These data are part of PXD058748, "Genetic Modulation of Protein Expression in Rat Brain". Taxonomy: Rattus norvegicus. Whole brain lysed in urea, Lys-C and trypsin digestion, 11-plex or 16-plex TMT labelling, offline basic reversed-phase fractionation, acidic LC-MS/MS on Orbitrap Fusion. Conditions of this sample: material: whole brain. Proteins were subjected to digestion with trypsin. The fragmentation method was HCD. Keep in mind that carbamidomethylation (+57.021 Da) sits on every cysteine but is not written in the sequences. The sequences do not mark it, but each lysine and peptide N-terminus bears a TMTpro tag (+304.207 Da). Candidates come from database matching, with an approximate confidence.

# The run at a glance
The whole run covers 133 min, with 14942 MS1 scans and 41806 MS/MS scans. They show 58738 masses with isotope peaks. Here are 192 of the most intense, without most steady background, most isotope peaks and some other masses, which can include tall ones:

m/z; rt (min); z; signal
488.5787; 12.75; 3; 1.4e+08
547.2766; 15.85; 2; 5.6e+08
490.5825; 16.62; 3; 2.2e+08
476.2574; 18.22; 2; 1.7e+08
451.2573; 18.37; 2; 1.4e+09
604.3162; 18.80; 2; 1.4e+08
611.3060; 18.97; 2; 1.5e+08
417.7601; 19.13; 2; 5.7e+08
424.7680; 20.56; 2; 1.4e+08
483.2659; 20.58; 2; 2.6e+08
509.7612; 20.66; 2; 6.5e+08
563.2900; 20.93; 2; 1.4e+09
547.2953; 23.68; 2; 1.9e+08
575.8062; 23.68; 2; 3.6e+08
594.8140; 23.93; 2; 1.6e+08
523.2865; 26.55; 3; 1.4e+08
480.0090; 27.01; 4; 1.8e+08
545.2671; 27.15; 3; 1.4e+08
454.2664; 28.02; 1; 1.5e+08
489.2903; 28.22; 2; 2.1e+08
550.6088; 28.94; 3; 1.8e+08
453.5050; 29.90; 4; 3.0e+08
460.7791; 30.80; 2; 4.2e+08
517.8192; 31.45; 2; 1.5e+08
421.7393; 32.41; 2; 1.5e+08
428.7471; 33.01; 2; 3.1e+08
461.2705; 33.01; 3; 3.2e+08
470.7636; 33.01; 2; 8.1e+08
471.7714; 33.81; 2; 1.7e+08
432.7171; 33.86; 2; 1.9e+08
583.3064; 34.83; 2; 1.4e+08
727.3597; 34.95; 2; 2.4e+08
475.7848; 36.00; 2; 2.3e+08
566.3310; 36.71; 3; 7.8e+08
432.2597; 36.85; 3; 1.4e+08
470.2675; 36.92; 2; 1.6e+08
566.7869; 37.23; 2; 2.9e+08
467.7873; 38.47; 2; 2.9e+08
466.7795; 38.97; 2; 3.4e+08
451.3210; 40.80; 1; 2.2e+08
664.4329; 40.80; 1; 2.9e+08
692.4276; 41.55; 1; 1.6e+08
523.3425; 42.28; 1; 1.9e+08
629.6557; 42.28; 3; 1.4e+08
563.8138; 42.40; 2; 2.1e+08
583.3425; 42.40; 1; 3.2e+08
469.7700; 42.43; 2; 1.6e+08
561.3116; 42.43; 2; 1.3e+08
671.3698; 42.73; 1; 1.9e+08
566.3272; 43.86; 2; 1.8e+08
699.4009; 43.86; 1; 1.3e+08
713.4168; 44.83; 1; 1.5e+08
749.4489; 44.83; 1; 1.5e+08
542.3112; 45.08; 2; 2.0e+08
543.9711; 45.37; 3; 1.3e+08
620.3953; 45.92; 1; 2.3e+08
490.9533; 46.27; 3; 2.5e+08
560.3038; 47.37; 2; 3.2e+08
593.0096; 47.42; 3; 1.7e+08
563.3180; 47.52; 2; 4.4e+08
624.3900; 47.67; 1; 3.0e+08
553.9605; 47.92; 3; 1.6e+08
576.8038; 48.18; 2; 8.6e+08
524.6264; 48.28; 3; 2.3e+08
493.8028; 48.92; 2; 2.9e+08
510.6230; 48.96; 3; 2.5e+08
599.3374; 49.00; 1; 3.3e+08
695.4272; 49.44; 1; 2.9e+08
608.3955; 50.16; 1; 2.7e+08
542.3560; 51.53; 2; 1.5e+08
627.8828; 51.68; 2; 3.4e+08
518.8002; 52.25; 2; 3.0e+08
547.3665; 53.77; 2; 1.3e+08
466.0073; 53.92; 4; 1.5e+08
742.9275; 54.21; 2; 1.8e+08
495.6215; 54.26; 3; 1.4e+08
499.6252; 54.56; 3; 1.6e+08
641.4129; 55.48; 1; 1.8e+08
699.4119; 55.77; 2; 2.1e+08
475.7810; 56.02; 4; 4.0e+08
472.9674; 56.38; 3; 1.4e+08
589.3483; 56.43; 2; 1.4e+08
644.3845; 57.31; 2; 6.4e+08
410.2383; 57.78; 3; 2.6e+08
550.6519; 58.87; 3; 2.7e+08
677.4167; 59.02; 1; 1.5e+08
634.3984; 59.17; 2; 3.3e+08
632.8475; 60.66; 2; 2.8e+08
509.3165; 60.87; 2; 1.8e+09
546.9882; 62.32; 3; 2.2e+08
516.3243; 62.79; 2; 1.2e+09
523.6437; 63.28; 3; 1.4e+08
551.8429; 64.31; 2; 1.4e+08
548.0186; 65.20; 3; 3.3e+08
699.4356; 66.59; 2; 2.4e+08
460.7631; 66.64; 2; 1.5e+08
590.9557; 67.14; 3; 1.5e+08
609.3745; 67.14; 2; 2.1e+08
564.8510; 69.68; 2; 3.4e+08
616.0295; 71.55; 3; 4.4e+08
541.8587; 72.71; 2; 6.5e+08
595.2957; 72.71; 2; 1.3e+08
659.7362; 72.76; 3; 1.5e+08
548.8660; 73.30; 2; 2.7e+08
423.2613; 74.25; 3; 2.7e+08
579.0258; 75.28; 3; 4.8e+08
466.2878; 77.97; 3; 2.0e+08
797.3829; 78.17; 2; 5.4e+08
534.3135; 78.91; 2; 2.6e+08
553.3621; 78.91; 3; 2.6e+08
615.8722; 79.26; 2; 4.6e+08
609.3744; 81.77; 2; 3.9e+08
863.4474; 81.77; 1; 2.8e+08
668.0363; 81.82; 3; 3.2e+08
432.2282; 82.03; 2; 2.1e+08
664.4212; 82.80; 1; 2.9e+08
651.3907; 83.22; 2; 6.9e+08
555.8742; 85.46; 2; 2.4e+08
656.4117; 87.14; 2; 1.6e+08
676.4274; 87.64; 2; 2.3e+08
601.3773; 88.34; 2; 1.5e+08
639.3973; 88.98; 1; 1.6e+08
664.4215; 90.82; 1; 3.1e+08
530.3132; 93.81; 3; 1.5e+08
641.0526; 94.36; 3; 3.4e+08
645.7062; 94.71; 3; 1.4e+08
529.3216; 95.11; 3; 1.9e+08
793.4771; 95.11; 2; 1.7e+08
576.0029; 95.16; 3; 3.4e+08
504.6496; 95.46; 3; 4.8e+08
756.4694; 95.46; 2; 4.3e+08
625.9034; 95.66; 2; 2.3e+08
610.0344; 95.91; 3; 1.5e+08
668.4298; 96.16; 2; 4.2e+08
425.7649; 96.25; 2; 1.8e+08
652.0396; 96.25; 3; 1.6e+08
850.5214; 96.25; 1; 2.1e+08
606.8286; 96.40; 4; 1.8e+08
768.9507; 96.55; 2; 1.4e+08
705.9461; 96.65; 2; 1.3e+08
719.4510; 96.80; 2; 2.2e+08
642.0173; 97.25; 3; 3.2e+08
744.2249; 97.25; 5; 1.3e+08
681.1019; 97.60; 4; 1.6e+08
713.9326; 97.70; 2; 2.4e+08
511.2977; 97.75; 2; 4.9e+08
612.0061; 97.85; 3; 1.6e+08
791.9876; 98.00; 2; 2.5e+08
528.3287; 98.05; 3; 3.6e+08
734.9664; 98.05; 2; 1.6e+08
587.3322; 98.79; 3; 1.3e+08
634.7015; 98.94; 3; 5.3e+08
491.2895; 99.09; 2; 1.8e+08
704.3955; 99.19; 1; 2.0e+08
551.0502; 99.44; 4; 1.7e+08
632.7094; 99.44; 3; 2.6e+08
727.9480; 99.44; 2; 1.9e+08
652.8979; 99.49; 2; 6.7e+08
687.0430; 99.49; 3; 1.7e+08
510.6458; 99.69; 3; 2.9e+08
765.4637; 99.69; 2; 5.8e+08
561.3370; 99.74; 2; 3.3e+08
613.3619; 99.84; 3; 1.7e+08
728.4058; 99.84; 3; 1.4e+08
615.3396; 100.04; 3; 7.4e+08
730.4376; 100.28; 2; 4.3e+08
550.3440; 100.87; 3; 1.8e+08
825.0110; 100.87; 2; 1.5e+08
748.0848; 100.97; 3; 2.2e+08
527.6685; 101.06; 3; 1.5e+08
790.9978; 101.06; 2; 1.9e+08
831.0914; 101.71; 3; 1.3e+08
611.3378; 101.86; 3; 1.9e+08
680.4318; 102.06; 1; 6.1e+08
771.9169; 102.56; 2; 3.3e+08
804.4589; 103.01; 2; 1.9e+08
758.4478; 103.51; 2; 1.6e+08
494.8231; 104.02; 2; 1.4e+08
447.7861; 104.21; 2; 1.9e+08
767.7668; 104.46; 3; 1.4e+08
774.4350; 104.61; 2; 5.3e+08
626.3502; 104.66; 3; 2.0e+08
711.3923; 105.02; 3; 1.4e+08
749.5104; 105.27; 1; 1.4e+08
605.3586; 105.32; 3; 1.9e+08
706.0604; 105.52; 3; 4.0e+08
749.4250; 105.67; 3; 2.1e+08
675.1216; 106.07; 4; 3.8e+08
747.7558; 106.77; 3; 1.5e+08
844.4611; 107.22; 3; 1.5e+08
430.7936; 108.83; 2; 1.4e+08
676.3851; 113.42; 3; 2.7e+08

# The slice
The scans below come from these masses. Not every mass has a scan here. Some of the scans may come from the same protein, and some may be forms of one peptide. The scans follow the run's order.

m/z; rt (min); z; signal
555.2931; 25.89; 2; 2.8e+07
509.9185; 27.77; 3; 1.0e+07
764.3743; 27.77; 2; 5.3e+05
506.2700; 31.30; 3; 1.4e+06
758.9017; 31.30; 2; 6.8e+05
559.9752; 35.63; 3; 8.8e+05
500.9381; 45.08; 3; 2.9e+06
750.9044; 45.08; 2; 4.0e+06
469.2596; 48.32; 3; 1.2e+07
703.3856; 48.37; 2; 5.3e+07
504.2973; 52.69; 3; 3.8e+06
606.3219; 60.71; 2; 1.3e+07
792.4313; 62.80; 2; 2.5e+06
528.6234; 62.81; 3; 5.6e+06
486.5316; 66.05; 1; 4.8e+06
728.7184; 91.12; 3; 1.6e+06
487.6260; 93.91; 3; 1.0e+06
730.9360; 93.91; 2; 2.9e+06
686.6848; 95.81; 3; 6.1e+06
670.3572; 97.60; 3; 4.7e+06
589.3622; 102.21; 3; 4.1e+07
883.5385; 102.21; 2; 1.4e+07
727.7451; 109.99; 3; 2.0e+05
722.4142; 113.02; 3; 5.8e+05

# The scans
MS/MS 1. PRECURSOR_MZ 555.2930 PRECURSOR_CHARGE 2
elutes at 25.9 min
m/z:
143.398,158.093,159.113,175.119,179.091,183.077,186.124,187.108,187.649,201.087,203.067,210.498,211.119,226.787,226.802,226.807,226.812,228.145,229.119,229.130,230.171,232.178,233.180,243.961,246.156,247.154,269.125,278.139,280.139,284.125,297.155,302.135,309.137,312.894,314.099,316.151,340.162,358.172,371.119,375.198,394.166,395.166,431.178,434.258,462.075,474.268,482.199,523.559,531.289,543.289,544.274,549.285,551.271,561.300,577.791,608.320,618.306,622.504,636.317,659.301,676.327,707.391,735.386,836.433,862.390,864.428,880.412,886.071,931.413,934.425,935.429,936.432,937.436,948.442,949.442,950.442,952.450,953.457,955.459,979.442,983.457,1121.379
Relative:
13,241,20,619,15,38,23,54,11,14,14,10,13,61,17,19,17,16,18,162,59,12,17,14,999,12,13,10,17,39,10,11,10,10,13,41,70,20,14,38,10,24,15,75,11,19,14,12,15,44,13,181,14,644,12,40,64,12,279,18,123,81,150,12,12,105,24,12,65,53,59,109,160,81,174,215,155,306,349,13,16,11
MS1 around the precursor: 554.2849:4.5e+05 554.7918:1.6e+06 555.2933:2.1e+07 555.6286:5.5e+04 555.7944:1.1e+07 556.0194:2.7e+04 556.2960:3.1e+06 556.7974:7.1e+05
Peak assignments:
- y1, 175.119
- y2, 246.156
- y3, 375.198
- y4, 474.268
- y5, 561.300
- y6, 676.327
- b1, 434.258
- b2, 549.285
- b3, 636.317
- b4, 735.386
- b5, 864.428
- y1-NH3, 158.093
- y2-H2O, 228.145
- y2-NH3, 229.130
- y3-NH3, 358.172
- y5-H2O, 543.289
- y5-NH3, 544.274
- y6-NH3, 659.301
- b3-H2O, 618.306
- a3, 608.320
- a4, 707.391
- a5, 836.433
- internal-SV-CO, 159.113
- internal-EA-H2O, 183.077
- internal-SV, 187.108
- internal-EA, 201.087
- internal-DS, 203.067
- internal-VE, 229.119
- internal-DSV-H2O, 284.125
- internal-DSV, 302.135
- internal-SVE, 316.151
- internal-DSVE, 431.178
Interpretation: EDSVEAR (confidence 99%)
From: Chromogranin-A (Chga, P10354)

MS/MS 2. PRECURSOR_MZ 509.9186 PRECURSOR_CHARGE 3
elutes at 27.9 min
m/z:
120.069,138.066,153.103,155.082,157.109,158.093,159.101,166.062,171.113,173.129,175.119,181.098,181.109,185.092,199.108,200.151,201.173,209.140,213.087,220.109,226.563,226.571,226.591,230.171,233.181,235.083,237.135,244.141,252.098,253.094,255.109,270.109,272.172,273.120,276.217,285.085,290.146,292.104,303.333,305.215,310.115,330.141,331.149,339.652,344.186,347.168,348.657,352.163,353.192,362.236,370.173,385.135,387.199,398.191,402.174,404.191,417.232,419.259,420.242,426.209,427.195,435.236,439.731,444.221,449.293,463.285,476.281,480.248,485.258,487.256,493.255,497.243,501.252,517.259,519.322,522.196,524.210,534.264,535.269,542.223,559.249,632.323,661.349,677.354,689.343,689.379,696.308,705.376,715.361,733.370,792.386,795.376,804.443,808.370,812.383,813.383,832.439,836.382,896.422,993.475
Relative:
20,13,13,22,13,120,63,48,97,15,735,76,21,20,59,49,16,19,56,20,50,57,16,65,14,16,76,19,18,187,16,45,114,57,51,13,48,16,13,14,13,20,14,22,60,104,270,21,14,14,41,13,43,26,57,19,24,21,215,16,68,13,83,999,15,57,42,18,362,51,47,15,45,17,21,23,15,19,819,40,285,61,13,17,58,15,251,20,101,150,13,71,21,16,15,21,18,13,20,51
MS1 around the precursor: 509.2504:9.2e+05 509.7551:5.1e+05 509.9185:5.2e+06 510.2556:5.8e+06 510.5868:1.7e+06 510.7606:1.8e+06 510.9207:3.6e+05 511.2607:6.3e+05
Peak assignments:
- y1, 175.119
- y2, 290.146
- y3, 387.199
- y4, 444.221
- y5, 559.249
- y6, 696.308
- y6++, 348.657
- y7, 795.376
- y7++, 398.191
- y8, 896.422
- y9, 993.475
- y9++, 497.243
- b1, 420.242
- b2, 535.269
- b3, 632.323
- b4, 733.370
- b5, 832.439
- y1-H2O, 157.109
- y1-NH3, 158.093
- y2-NH3, 273.120
- y3-NH3, 370.173
- y4-H2O, 426.209
- y4-NH3, 427.195
- y5-NH3, 542.223
- y6-H2O++, 339.652
- b2-H2O, 517.259
- b4-H2O, 715.361
- a4, 705.376
- a5, 804.443
- internal-GP, 155.082
- internal-PT-CO, 171.113
- internal-PT-H2O, 181.098
- internal-DP-CO, 185.092
- internal-PT, 199.108
- internal-VH-CO, 209.140
- internal-DP, 213.087
- internal-VH, 237.135
- internal-HD, 253.094
- internal-DGP, 270.109
- internal-HDG, 310.115
- internal-VHD, 352.163
- internal-DGPD, 385.135
- internal-PTVH, 435.236
- whole tag, 305.215
Interpretation: DDPTVHDGPDR (confidence 99%)
From: Inositol hexakisphosphate kinase 1 (Ip6k1, Q9ESM0)

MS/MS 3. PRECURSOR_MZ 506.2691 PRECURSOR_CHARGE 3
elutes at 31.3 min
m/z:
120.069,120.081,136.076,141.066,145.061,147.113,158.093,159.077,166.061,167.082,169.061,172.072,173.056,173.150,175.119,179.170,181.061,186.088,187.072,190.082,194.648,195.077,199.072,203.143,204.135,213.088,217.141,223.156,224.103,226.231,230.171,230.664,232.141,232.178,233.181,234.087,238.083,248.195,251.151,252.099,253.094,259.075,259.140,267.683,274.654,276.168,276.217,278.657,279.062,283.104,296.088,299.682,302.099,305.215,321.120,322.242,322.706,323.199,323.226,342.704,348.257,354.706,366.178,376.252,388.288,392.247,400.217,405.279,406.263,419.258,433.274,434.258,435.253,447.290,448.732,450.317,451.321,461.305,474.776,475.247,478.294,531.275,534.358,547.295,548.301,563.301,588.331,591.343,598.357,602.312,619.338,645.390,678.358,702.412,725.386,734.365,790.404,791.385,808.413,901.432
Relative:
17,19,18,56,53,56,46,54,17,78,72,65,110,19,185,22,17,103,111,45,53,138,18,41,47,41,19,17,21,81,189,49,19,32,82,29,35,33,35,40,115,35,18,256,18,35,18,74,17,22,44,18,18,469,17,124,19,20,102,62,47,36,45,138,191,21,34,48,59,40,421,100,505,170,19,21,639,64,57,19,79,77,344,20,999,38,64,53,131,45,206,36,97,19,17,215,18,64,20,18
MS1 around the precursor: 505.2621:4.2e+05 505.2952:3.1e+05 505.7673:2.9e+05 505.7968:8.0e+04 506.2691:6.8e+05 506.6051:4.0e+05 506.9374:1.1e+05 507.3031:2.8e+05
Peak assignments:
- y1, 451.321
- y2, 598.357
- y2++, 299.682
- b1, 433.274
- b2, 548.301
- b3, 619.338
- b4, 734.365
- b5, 791.385
- y2-CH4SO, 534.358
- y2-CH4SO++, 267.683
- b2-NH3, 531.275
- b3-NH3, 602.312
- b6-H2O, 901.432
- a1, 405.279
- a3, 591.343
- internal-DAD, 302.099
- whole tag, 305.215
Interpretation: QDADGQM[Oxidation]K (confidence 99%)
From: Rho-associated protein kinase 2 (Rock2, Q62868)

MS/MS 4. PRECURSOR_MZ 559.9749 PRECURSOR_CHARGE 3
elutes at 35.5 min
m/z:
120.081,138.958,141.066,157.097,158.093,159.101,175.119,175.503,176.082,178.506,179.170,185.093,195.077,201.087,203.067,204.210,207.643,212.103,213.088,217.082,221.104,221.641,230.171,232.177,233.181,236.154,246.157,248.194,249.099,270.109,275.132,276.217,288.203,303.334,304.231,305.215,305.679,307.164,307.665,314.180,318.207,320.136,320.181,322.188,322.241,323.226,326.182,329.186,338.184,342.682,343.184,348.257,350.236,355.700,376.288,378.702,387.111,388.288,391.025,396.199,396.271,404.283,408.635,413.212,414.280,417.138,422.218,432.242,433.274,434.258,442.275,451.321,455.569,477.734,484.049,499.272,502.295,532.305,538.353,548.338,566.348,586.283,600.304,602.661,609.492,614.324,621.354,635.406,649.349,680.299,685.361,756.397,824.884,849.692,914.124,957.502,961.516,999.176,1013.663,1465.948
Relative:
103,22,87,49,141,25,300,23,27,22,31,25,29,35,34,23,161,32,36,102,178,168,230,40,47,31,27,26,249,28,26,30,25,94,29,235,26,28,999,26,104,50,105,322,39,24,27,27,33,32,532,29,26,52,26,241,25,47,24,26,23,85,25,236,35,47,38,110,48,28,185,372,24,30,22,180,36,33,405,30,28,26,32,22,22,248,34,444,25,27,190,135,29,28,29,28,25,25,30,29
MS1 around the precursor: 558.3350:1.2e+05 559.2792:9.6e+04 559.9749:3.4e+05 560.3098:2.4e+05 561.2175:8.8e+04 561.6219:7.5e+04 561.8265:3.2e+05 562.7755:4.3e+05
Peak assignments:
- y1, 451.321
- y2, 538.353
- y3, 635.406
- y3++, 318.207
- b1, 442.275
- b1++, 221.641
- b3, 614.324
- b3++, 307.665
- b4, 685.361
- b4++, 343.184
- b5, 756.397
- b5++, 378.702
- b6++, 422.218
- b6-H2O++, 413.212
- b7-H2O++, 477.734
- a1, 414.280
- internal-PS-CO, 157.097
- internal-PS, 185.093
- internal-EA, 201.087
- internal-SE, 217.082
- whole tag, 305.215
Interpretation: HGDAASEAPSK (confidence 99%)
From: Chromogranin-A (Chga, P10354)

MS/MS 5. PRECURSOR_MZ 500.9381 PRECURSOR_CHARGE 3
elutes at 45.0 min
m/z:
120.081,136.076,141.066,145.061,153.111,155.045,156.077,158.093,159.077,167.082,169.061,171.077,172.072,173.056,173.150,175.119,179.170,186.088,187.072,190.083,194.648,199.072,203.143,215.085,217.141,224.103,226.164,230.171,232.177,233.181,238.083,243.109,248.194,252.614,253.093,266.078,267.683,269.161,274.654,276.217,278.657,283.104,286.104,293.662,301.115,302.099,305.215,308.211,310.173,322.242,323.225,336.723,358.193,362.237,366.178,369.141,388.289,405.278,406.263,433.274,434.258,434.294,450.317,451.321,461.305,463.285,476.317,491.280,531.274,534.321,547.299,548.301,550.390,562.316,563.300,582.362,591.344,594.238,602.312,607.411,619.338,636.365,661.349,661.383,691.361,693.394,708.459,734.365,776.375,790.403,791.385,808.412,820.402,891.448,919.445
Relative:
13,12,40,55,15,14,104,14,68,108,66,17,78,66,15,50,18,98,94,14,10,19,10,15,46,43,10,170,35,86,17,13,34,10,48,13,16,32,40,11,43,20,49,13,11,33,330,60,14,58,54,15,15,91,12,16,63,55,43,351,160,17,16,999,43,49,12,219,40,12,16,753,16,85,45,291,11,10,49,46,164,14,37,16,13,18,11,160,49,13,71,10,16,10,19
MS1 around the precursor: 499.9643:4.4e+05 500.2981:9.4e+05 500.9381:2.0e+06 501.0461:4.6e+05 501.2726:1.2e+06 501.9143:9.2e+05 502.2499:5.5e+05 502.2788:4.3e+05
Against scan 3, this peptide measures about 15.99 Da lighter. Recurring here: that scan's b1, b2, b3, b4, b5 and y1. Moved by the same mass: that scan's y2 to 582.362.
Peak assignments:
- y1, 451.321
- y1++, 226.164
- y2, 582.362
- b1, 433.274
- b2, 548.301
- b3, 619.338
- b4, 734.365
- b5, 791.385
- b6, 919.445
- y1-NH3, 434.294
- y3-NH3, 693.394
- b2-NH3, 531.274
- b3-NH3, 602.312
- a1, 405.278
- a3, 591.344
- a6, 891.448
- internal-DG-CO, 145.061
- internal-GQ-CO, 158.093
- internal-DA-CO, 159.077
- internal-DG, 173.056
- internal-GQ, 186.088
- internal-DA, 187.072
- internal-DGQ, 301.115
- internal-DAD, 302.099
- whole tag, 305.215
Interpretation: QDADGQMK (confidence 99%)
From: Rho-associated protein kinase 2 (Rock2, Q62868)

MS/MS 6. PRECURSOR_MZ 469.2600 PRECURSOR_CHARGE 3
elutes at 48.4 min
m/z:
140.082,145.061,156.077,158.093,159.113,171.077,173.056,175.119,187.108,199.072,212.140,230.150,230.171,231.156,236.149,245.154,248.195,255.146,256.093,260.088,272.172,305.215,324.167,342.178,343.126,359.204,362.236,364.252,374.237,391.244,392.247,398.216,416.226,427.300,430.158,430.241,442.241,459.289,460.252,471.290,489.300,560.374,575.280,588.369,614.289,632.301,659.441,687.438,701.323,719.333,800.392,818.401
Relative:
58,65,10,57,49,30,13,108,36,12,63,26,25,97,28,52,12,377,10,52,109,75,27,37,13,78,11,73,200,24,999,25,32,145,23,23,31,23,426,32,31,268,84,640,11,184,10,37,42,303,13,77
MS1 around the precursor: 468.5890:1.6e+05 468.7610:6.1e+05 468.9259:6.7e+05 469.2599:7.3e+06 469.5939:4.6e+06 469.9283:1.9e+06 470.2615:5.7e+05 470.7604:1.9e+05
Peak assignments:
- y1, 175.119
- y2, 272.172
- y3, 359.204
- y4, 460.252
- y5, 575.280
- y6, 632.301
- y7, 719.333
- y8, 818.401
- b1, 392.247
- b2, 489.300
- b3, 588.369
- b4, 687.438
- y1-NH3, 158.093
- y2-NH3, 255.146
- y3-NH3, 342.178
- y4-H2O, 442.241
- y6-H2O, 614.289
- y7-H2O, 701.323
- y8-H2O, 800.392
- b2-H2O, 471.290
- a1, 364.252
- a3, 560.374
- a4, 659.441
- internal-SG, 145.061
- internal-VS-CO, 159.113
- internal-GD, 173.056
- internal-VS, 187.108
- internal-SGD, 260.088
- whole tag, 305.215
Interpretation: SPVVSGDTSPR (confidence 99%)
From: Microtubule-associated protein tau (Mapt, P19332)

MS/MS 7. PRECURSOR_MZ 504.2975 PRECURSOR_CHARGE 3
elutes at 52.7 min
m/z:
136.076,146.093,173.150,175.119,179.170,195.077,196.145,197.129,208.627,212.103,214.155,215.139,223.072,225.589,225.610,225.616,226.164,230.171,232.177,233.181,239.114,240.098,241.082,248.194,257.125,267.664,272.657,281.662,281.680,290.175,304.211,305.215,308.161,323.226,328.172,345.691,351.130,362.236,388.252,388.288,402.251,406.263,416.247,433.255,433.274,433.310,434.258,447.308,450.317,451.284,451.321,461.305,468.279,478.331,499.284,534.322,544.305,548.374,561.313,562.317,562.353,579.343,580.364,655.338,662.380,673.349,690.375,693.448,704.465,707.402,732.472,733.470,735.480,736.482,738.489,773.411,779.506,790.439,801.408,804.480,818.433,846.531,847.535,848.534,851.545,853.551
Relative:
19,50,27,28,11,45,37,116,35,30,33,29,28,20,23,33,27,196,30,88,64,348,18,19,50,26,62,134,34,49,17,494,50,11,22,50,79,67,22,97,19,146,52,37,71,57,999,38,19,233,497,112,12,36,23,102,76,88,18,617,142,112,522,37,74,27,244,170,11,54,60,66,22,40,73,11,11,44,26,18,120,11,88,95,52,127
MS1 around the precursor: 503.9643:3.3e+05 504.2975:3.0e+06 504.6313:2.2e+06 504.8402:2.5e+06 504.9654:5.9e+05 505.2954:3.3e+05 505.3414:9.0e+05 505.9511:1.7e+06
Peak assignments:
- y1, 451.321
- y1++, 226.164
- y2, 580.364
- y3, 693.448
- b1, 434.258
- b2, 562.317
- b3, 690.375
- b4, 818.433
- y1-H2O, 433.310
- y2-H2O, 562.353
- y2-H2O++, 281.680
- y4-NH3, 804.480
- y4-H2O++, 402.251
- b2-H2O, 544.305
- b3-NH3, 673.349
- b4-NH3, 801.408
- a1, 406.263
- a2, 534.322
- a3, 662.380
- a4, 790.439
- internal-QQ, 257.125
- whole tag, 305.215
Interpretation: EQQQIEK (confidence 99%)
From: Structural maintenance of chromosomes protein 1A (Smc1a, Q9Z1M9)

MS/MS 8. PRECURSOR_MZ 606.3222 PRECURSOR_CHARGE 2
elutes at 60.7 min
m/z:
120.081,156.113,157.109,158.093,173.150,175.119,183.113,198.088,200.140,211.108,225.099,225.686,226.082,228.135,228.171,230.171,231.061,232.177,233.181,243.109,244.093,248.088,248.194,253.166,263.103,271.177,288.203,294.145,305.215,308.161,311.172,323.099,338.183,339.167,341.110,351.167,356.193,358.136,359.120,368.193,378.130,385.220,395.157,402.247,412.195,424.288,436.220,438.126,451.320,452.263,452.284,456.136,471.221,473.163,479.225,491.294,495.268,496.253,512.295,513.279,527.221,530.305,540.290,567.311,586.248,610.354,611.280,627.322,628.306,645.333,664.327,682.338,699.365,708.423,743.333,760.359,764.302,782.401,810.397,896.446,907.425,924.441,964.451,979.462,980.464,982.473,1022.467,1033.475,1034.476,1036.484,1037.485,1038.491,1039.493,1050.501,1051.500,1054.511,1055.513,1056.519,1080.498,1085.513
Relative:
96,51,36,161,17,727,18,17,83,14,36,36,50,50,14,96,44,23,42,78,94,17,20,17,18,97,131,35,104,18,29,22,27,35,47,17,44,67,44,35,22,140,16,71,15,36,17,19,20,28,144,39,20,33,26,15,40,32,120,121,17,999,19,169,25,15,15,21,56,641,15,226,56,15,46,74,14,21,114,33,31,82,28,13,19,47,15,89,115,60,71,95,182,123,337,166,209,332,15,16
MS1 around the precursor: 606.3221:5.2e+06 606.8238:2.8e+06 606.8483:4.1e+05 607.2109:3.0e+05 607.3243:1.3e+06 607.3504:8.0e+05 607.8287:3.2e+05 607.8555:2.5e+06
Peak assignments:
- y1, 175.119
- y2, 288.203
- y3, 402.247
- y4, 530.305
- y5, 645.333
- y6, 760.359
- b1, 452.284
- b2, 567.311
- b3, 682.338
- b4, 810.397
- b5, 924.441
- y1-H2O, 157.109
- y1-NH3, 158.093
- y2-NH3, 271.177
- y3-NH3, 385.220
- y4-H2O, 512.295
- y4-NH3, 513.279
- y5-H2O, 627.322
- y5-NH3, 628.306
- y6-NH3, 743.333
- b3-H2O, 664.327
- a1, 424.288
- a4, 782.401
- a5, 896.446
- internal-NL-CO, 200.140
- internal-NL, 228.135
- internal-DD, 231.061
- internal-QN, 243.109
- internal-DQ, 244.093
- internal-QNL, 356.193
- internal-DQN, 358.136
- internal-DDQ, 359.120
- internal-DQNL, 471.221
- internal-DDQN, 473.163
- immonium F, 120.081
- whole tag, 305.215
Interpretation: FDDQNLR (confidence 99%)
From: Formin-like 2 (Fmnl2, A0ABK0LBX3)

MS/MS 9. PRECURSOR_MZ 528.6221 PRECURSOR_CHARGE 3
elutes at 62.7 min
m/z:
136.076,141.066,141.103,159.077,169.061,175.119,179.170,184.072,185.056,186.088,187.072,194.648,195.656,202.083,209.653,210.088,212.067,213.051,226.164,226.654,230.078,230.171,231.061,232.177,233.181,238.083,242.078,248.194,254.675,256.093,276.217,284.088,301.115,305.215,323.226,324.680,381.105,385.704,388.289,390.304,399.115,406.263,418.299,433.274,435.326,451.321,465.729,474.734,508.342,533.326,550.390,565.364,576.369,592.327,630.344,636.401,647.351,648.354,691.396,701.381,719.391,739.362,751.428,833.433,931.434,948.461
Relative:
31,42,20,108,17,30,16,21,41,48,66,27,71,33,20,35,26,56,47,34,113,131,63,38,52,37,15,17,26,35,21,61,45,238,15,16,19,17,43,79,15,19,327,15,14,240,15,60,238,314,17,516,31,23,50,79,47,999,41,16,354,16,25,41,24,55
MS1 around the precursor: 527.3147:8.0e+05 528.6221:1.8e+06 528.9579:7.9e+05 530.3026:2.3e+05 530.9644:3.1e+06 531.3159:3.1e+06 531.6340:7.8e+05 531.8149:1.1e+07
Peak assignments:
- y1, 451.321
- y1++, 226.164
- y2, 508.342
- y2++, 254.675
- y3, 565.364
- y4, 636.401
- y5, 751.428
- b1, 418.299
- b2, 533.326
- b3, 648.354
- b4, 719.391
- b5, 833.433
- b6, 948.461
- b3-H2O, 630.344
- b4-H2O, 701.381
- b6-NH3, 931.434
- a1, 390.304
- a4, 691.396
- internal-DA-CO, 159.077
- internal-AN, 186.088
- internal-DA, 187.072
- internal-ND-CO, 202.083
- internal-ND, 230.078
- internal-DD, 231.061
- internal-DAN, 301.115
- whole tag, 305.215
Interpretation: LDDANDAGGK (confidence 99%)
From: DNA topoisomerase 2 (Top2b, A0A8I5Y7L4)

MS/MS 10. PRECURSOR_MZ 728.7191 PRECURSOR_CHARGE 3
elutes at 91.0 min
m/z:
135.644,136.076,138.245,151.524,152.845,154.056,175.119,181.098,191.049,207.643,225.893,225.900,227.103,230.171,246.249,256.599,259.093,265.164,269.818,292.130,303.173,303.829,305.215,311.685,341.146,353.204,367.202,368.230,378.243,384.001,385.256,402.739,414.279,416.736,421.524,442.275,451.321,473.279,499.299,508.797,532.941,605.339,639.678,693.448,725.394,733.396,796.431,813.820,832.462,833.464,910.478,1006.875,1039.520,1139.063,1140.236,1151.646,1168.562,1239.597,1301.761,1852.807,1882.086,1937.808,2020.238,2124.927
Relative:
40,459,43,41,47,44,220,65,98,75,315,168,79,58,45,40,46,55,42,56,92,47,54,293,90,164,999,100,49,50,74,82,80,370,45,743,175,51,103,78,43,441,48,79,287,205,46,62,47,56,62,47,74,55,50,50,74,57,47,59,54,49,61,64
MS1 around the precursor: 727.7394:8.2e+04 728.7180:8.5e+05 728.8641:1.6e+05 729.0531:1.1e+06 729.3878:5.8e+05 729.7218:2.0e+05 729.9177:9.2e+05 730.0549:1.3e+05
Peak assignments:
- y1, 175.119
- y3, 385.256
- y4, 499.299
- y6, 725.394
- y7, 796.431
- y8, 910.478
- y9, 1039.520
- y10, 1168.562
- y11, 1239.597
- b1, 442.275
- b2, 605.339
- b2++, 303.173
- b3, 733.396
- b3++, 367.202
- b4, 832.462
- b4++, 416.736
- b5++, 473.279
- b6++, 508.797
- y3-NH3, 368.230
- a1, 414.279
- internal-PE, 227.103
- internal-EE, 259.093
- internal-YQ, 292.130
- internal-PEN, 341.146
- immonium Y, 136.076
- whole tag, 305.215
Interpretation: HYQVLAEENAPENPLR (confidence 99%)
From: Signal transducer and activator of transcription (Stat2, Q5XI26)

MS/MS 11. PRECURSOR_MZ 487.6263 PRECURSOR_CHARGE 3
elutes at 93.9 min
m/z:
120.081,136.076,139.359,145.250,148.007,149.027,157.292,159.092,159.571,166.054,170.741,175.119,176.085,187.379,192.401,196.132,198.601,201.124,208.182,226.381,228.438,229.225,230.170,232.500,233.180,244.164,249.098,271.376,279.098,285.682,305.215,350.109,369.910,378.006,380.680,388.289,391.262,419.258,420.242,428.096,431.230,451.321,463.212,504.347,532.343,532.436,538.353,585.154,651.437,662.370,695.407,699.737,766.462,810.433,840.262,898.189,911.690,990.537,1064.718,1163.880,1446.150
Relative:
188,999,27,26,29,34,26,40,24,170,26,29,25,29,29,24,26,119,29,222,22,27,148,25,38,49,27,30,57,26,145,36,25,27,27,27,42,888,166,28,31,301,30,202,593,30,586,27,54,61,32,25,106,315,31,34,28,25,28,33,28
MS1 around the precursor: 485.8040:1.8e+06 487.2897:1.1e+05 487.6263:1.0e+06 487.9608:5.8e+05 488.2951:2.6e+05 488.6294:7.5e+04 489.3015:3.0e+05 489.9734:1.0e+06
Peak assignments:
- y1, 451.321
- y2, 538.353
- y3, 651.437
- y4, 766.462
- b1, 419.258
- b2, 532.343
- b3, 695.407
- b4, 810.433
- a1, 391.262
- a2, 504.347
- internal-IS, 201.124
- internal-YD, 279.098
- immonium Y, 136.076
- whole tag, 305.215
Interpretation: NIYDISK (confidence 98%)
From: Metastasis-associated protein MTA1 (Mta1, Q62599)

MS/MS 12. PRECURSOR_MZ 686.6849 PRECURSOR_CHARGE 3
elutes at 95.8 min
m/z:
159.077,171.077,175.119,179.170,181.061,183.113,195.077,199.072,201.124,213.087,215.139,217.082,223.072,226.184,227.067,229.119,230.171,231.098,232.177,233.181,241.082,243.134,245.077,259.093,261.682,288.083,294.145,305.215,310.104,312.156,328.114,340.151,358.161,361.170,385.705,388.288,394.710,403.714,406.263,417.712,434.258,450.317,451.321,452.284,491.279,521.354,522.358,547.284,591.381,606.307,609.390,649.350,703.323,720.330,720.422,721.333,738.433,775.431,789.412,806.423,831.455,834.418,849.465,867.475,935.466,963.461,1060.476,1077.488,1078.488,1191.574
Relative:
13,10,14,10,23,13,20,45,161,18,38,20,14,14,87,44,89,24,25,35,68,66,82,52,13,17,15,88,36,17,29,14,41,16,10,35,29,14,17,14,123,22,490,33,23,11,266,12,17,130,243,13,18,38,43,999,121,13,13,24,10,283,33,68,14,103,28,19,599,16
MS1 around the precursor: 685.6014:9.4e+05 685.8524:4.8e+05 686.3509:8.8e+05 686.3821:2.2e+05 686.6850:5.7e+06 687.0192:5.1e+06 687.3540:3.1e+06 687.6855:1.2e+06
Peak assignments:
- y1, 451.321
- y2, 522.358
- y2++, 261.682
- y3, 609.390
- y4, 738.433
- y5, 867.475
- b1, 434.258
- b2, 491.279
- b3, 606.307
- b4, 721.333
- b5, 834.418
- b6, 963.461
- b7, 1078.488
- b8, 1191.574
- y3-H2O, 591.381
- y4-H2O, 720.422
- y5-H2O, 849.465
- b4-H2O, 703.323
- b7-H2O, 1060.476
- a1, 406.263
- a5, 806.423
- a6, 935.466
- internal-SA, 159.077
- internal-ES-H2O, 199.072
- internal-DI-CO, 201.124
- internal-IE-CO, 215.139
- internal-ES, 217.082
- internal-ED-H2O, 227.067
- internal-DI, 229.119
- internal-EE-CO, 231.098
- internal-EE-H2O, 241.082
- internal-IE, 243.134
- internal-ED, 245.077
- internal-EE, 259.093
- internal-GDD, 288.083
- internal-DIE-H2O, 340.151
- internal-DIE, 358.161
- whole tag, 305.215
Interpretation: EGDDIEDIEESAK (confidence 99%)
From: WASH complex subunit 2 (Washc2, Q80X08)

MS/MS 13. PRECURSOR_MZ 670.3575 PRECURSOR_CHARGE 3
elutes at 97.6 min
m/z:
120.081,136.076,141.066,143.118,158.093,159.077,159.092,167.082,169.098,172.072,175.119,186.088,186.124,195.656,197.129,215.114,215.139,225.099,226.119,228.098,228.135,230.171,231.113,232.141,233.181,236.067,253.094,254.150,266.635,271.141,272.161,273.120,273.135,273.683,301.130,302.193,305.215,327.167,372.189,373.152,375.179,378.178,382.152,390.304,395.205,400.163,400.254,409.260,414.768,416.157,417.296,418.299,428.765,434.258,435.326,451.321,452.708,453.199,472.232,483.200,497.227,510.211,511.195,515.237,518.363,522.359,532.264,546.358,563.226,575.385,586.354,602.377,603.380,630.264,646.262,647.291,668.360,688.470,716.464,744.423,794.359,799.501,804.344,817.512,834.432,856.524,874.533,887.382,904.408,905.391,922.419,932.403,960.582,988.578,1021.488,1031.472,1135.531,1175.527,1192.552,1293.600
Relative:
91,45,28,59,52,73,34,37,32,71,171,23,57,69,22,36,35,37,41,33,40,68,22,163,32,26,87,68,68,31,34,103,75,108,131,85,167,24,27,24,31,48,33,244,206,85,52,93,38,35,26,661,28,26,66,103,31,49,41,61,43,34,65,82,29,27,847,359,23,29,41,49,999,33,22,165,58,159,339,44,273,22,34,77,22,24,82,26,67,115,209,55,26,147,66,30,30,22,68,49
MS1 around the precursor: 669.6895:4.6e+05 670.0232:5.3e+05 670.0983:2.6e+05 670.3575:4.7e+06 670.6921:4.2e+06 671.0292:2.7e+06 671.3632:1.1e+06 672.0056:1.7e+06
Peak assignments:
- y1, 175.119
- y2, 232.141
- y3, 395.205
- y4, 532.264
- y4++, 266.635
- y5, 647.291
- y6, 794.359
- y7, 922.419
- y8, 1021.488
- y9, 1135.531
- y10, 1192.552
- y11, 1293.600
- b1, 418.299
- b2, 546.358
- b3, 603.380
- b4, 716.464
- b5, 817.512
- b6, 874.533
- b7, 988.578
- y1-NH3, 158.093
- y2-NH3, 215.114
- y3-NH3, 378.178
- y4-NH3, 515.237
- y5-NH3, 630.264
- y7-H2O, 904.408
- y7-NH3, 905.391
- y7-H2O++, 452.708
- y7-NH3++, 453.199
- y10-NH3, 1175.527
- b3-NH3, 586.354
- b5-H2O, 799.501
- b6-H2O, 856.524
- a1, 390.304
- a2, 518.363
- a3, 575.385
- a4, 688.470
- a7, 960.582
- internal-TG-H2O, 141.066
- internal-TG, 159.077
- internal-GN, 172.072
- internal-QG, 186.088
- internal-LT-H2O, 197.129
- internal-LT, 215.139
- internal-DH-CO, 225.099
- internal-VQ, 228.135
- internal-DH, 253.094
- internal-GLT-H2O, 254.150
- internal-GNV, 271.141
- internal-GLT, 272.161
- internal-TGN, 273.120
- internal-HY-CO, 273.135
- internal-HY, 301.130
- internal-TGNV, 372.189
- internal-FDH, 400.163
- internal-DHY, 416.157
- internal-FDHY, 563.226
- immonium F, 120.081
- immonium Y, 136.076
- whole tag, 305.215
Interpretation: IQGLTGNVQFDHYGR (confidence 99%)
From: Glutamate receptor 4 (Gria4, P19493)

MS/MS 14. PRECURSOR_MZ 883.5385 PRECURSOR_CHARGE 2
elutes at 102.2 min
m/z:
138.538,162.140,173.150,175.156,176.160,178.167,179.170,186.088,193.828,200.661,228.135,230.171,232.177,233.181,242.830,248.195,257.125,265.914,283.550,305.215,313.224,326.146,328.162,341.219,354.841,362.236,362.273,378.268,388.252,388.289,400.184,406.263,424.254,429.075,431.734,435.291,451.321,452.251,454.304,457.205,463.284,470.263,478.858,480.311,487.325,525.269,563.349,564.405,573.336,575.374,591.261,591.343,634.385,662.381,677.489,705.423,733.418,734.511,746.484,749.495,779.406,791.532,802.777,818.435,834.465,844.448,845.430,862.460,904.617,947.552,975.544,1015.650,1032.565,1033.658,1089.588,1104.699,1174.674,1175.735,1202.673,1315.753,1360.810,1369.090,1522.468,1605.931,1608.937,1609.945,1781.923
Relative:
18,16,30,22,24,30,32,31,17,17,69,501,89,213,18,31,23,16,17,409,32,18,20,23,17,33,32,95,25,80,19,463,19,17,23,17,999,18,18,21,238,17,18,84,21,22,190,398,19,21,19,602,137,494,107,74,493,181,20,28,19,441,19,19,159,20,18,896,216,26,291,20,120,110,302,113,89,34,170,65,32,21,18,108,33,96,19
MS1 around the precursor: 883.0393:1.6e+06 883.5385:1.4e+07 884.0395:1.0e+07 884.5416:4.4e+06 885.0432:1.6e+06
Peak assignments:
- y1, 451.321
- y2, 564.405
- y3, 677.489
- y4, 734.511
- y5, 791.532
- y6, 904.617
- y7, 1033.658
- y8, 1104.699
- y9, 1175.735
- y11, 1360.810
- b1, 406.263
- b2, 463.284
- b3, 591.343
- b4, 662.381
- b5, 733.418
- b6, 862.460
- b7, 975.544
- b8, 1032.565
- b9, 1089.588
- b10, 1202.673
- b11, 1315.753
- y7-H2O, 1015.650
- b3-H2O, 573.336
- b6-H2O, 844.448
- b6-NH3, 845.430
- a1, 378.268
- a2, 435.291
- a3, 563.349
- a4, 634.385
- a5, 705.423
- a6, 834.465
- a7, 947.552
- a10, 1174.674
- internal-GQ, 186.088
- internal-LGG, 228.135
- internal-GQA, 257.125
- internal-GQAA, 328.162
- internal-LGGL, 341.219
- internal-QAAE, 400.184
- whole tag, 305.215
Interpretation: TGQAAELGGLLK (confidence 99%)
From: 26S proteasome non-ATPase regulatory subunit 11 (Psmd11, F1LMZ8)

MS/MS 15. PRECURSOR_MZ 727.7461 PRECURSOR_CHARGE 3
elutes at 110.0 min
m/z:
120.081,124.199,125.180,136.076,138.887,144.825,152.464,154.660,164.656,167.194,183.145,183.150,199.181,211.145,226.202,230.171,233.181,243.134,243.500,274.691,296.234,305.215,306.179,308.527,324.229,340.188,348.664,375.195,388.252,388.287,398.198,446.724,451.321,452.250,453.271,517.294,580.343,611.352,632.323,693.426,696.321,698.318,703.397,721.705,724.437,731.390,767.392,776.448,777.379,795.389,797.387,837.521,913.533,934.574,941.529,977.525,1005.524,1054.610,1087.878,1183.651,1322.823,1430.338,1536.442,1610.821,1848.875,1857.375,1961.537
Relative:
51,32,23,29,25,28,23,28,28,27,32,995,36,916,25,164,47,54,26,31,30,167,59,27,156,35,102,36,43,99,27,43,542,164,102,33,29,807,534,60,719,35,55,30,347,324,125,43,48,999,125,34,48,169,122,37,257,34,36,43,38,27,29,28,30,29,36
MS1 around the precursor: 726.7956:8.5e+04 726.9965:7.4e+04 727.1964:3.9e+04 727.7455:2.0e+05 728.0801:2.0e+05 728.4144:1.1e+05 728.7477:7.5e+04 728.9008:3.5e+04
Peak assignments:
- y1, 451.321
- y2, 611.352
- y2++, 306.179
- y3, 724.437
- y4, 837.521
- y5, 934.574
- b1, 452.250
- b3, 696.321
- b4, 795.389
- b6, 1005.524
- y7-NH3++, 580.343
- b2-CH4SO, 517.294
- b3-CH4SO, 632.323
- b4-CH4SO, 731.390
- b4-H2O, 777.379
- b6-CH4SO, 941.529
- b7-CH4SO, 1054.610
- b8-CH4SO, 1183.651
- a4, 767.392
- a6, 977.525
- internal-PL-CO, 183.150
- internal-PL, 211.145
- internal-LE, 243.134
- internal-PLL, 324.229
- internal-LEP, 340.188
- internal-PLLE, 453.271
- whole tag, 305.215
Interpretation: M[Oxidation]EDVPLLEPLICK (confidence 99%)
From: WD repeat domain 20 (Wdr20, A0A8I6A891)

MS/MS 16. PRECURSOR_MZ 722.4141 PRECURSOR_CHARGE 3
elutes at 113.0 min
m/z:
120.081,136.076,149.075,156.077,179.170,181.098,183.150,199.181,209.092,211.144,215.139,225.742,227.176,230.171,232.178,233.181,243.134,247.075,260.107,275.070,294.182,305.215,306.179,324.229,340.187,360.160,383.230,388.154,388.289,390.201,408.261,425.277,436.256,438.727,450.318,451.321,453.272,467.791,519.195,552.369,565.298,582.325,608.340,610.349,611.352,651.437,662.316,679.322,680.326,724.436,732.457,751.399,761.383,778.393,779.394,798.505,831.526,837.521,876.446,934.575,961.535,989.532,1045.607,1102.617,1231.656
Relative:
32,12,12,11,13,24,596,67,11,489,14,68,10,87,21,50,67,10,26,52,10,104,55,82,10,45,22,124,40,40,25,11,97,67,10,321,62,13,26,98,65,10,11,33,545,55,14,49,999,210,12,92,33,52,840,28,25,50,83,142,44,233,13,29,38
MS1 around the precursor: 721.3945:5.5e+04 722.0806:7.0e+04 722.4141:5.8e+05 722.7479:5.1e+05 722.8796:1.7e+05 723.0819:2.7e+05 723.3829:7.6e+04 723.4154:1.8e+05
Against scan 15, the neutral mass is about 16.00 Da lighter. Shared peaks include scan 15's y1, y2, y2++, y3, y4 and y5. Shifted by that mass: that scan's b1 to 436.256, b3 to 680.326, b4 to 779.394, b6 to 989.532.
Peak assignments:
- y1, 451.321
- y2, 611.352
- y2++, 306.179
- y3, 724.436
- y4, 837.521
- y5, 934.575
- y5++, 467.791
- b1, 436.256
- b2, 565.298
- b3, 680.326
- b4, 779.394
- b5, 876.446
- b6, 989.532
- b7, 1102.617
- b8, 1231.656
- y6-H2O, 1045.607
- b3-H2O, 662.316
- b4-H2O, 761.383
- a1, 408.261
- a4, 751.399
- a6, 961.535
- internal-PL-CO, 183.150
- internal-LL-CO, 199.181
- internal-PL, 211.144
- internal-LE-CO, 215.139
- internal-LL, 227.176
- internal-LE, 243.134
- internal-PLL, 324.229
- internal-LEP, 340.187
- internal-PLLE, 453.272
- whole tag, 305.215
Interpretation: MEDVPLLEPLICK (confidence 99%)
From: WD repeat domain 20 (Wdr20, A0A8I6A891)

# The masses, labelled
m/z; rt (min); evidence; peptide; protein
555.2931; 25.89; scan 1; EDSVEAR; Chga
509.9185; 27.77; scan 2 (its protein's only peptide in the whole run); DDPTVHDGPDR; Ip6k1 (rests on one peptide)
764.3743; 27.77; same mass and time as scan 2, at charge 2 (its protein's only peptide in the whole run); DDPTVHDGPDR; Ip6k1 (rests on one peptide)
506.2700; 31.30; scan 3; QDADGQM[Oxidation]K; Rock2
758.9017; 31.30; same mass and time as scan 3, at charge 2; QDADGQM[Oxidation]K; Rock2
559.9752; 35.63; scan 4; HGDAASEAPSK; Chga
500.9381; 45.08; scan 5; QDADGQMK; Rock2
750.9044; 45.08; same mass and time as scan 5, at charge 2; QDADGQMK; Rock2
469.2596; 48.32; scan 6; SPVVSGDTSPR; Mapt
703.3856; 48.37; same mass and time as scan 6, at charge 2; SPVVSGDTSPR; Mapt
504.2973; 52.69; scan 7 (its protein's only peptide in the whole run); EQQQIEK; Smc1a (rests on one peptide)
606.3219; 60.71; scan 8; FDDQNLR; Fmnl2
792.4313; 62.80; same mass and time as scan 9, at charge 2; LDDANDAGGK; Top2b
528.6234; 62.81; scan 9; LDDANDAGGK; Top2b
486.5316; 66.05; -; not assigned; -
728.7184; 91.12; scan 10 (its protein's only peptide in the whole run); HYQVLAEENAPENPLR; Stat2 (rests on one peptide)
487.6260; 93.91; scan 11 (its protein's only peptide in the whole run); NIYDISK; Mta1 (rests on one peptide)
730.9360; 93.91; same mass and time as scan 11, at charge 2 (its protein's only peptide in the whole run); NIYDISK; Mta1 (rests on one peptide)
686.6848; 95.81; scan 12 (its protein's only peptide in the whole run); EGDDIEDIEESAK; Washc2 (rests on one peptide)
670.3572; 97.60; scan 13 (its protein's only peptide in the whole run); IQGLTGNVQFDHYGR; Gria4 (rests on one peptide)
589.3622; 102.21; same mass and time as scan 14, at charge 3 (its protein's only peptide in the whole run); TGQAAELGGLLK; Psmd11 (rests on one peptide)
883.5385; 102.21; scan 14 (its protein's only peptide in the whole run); TGQAAELGGLLK; Psmd11 (rests on one peptide)
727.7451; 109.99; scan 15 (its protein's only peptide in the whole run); M[Oxidation]EDVPLLEPLICK; Wdr20 (rests on one peptide)
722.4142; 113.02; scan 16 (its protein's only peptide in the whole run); MEDVPLLEPLICK; Wdr20 (rests on one peptide)

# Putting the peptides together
- Scans 1 and 4: 2 peptides of Chromogranin-A (Chga, P10354). These scans cover residues 132-142 and 415-421 of its 466 residues.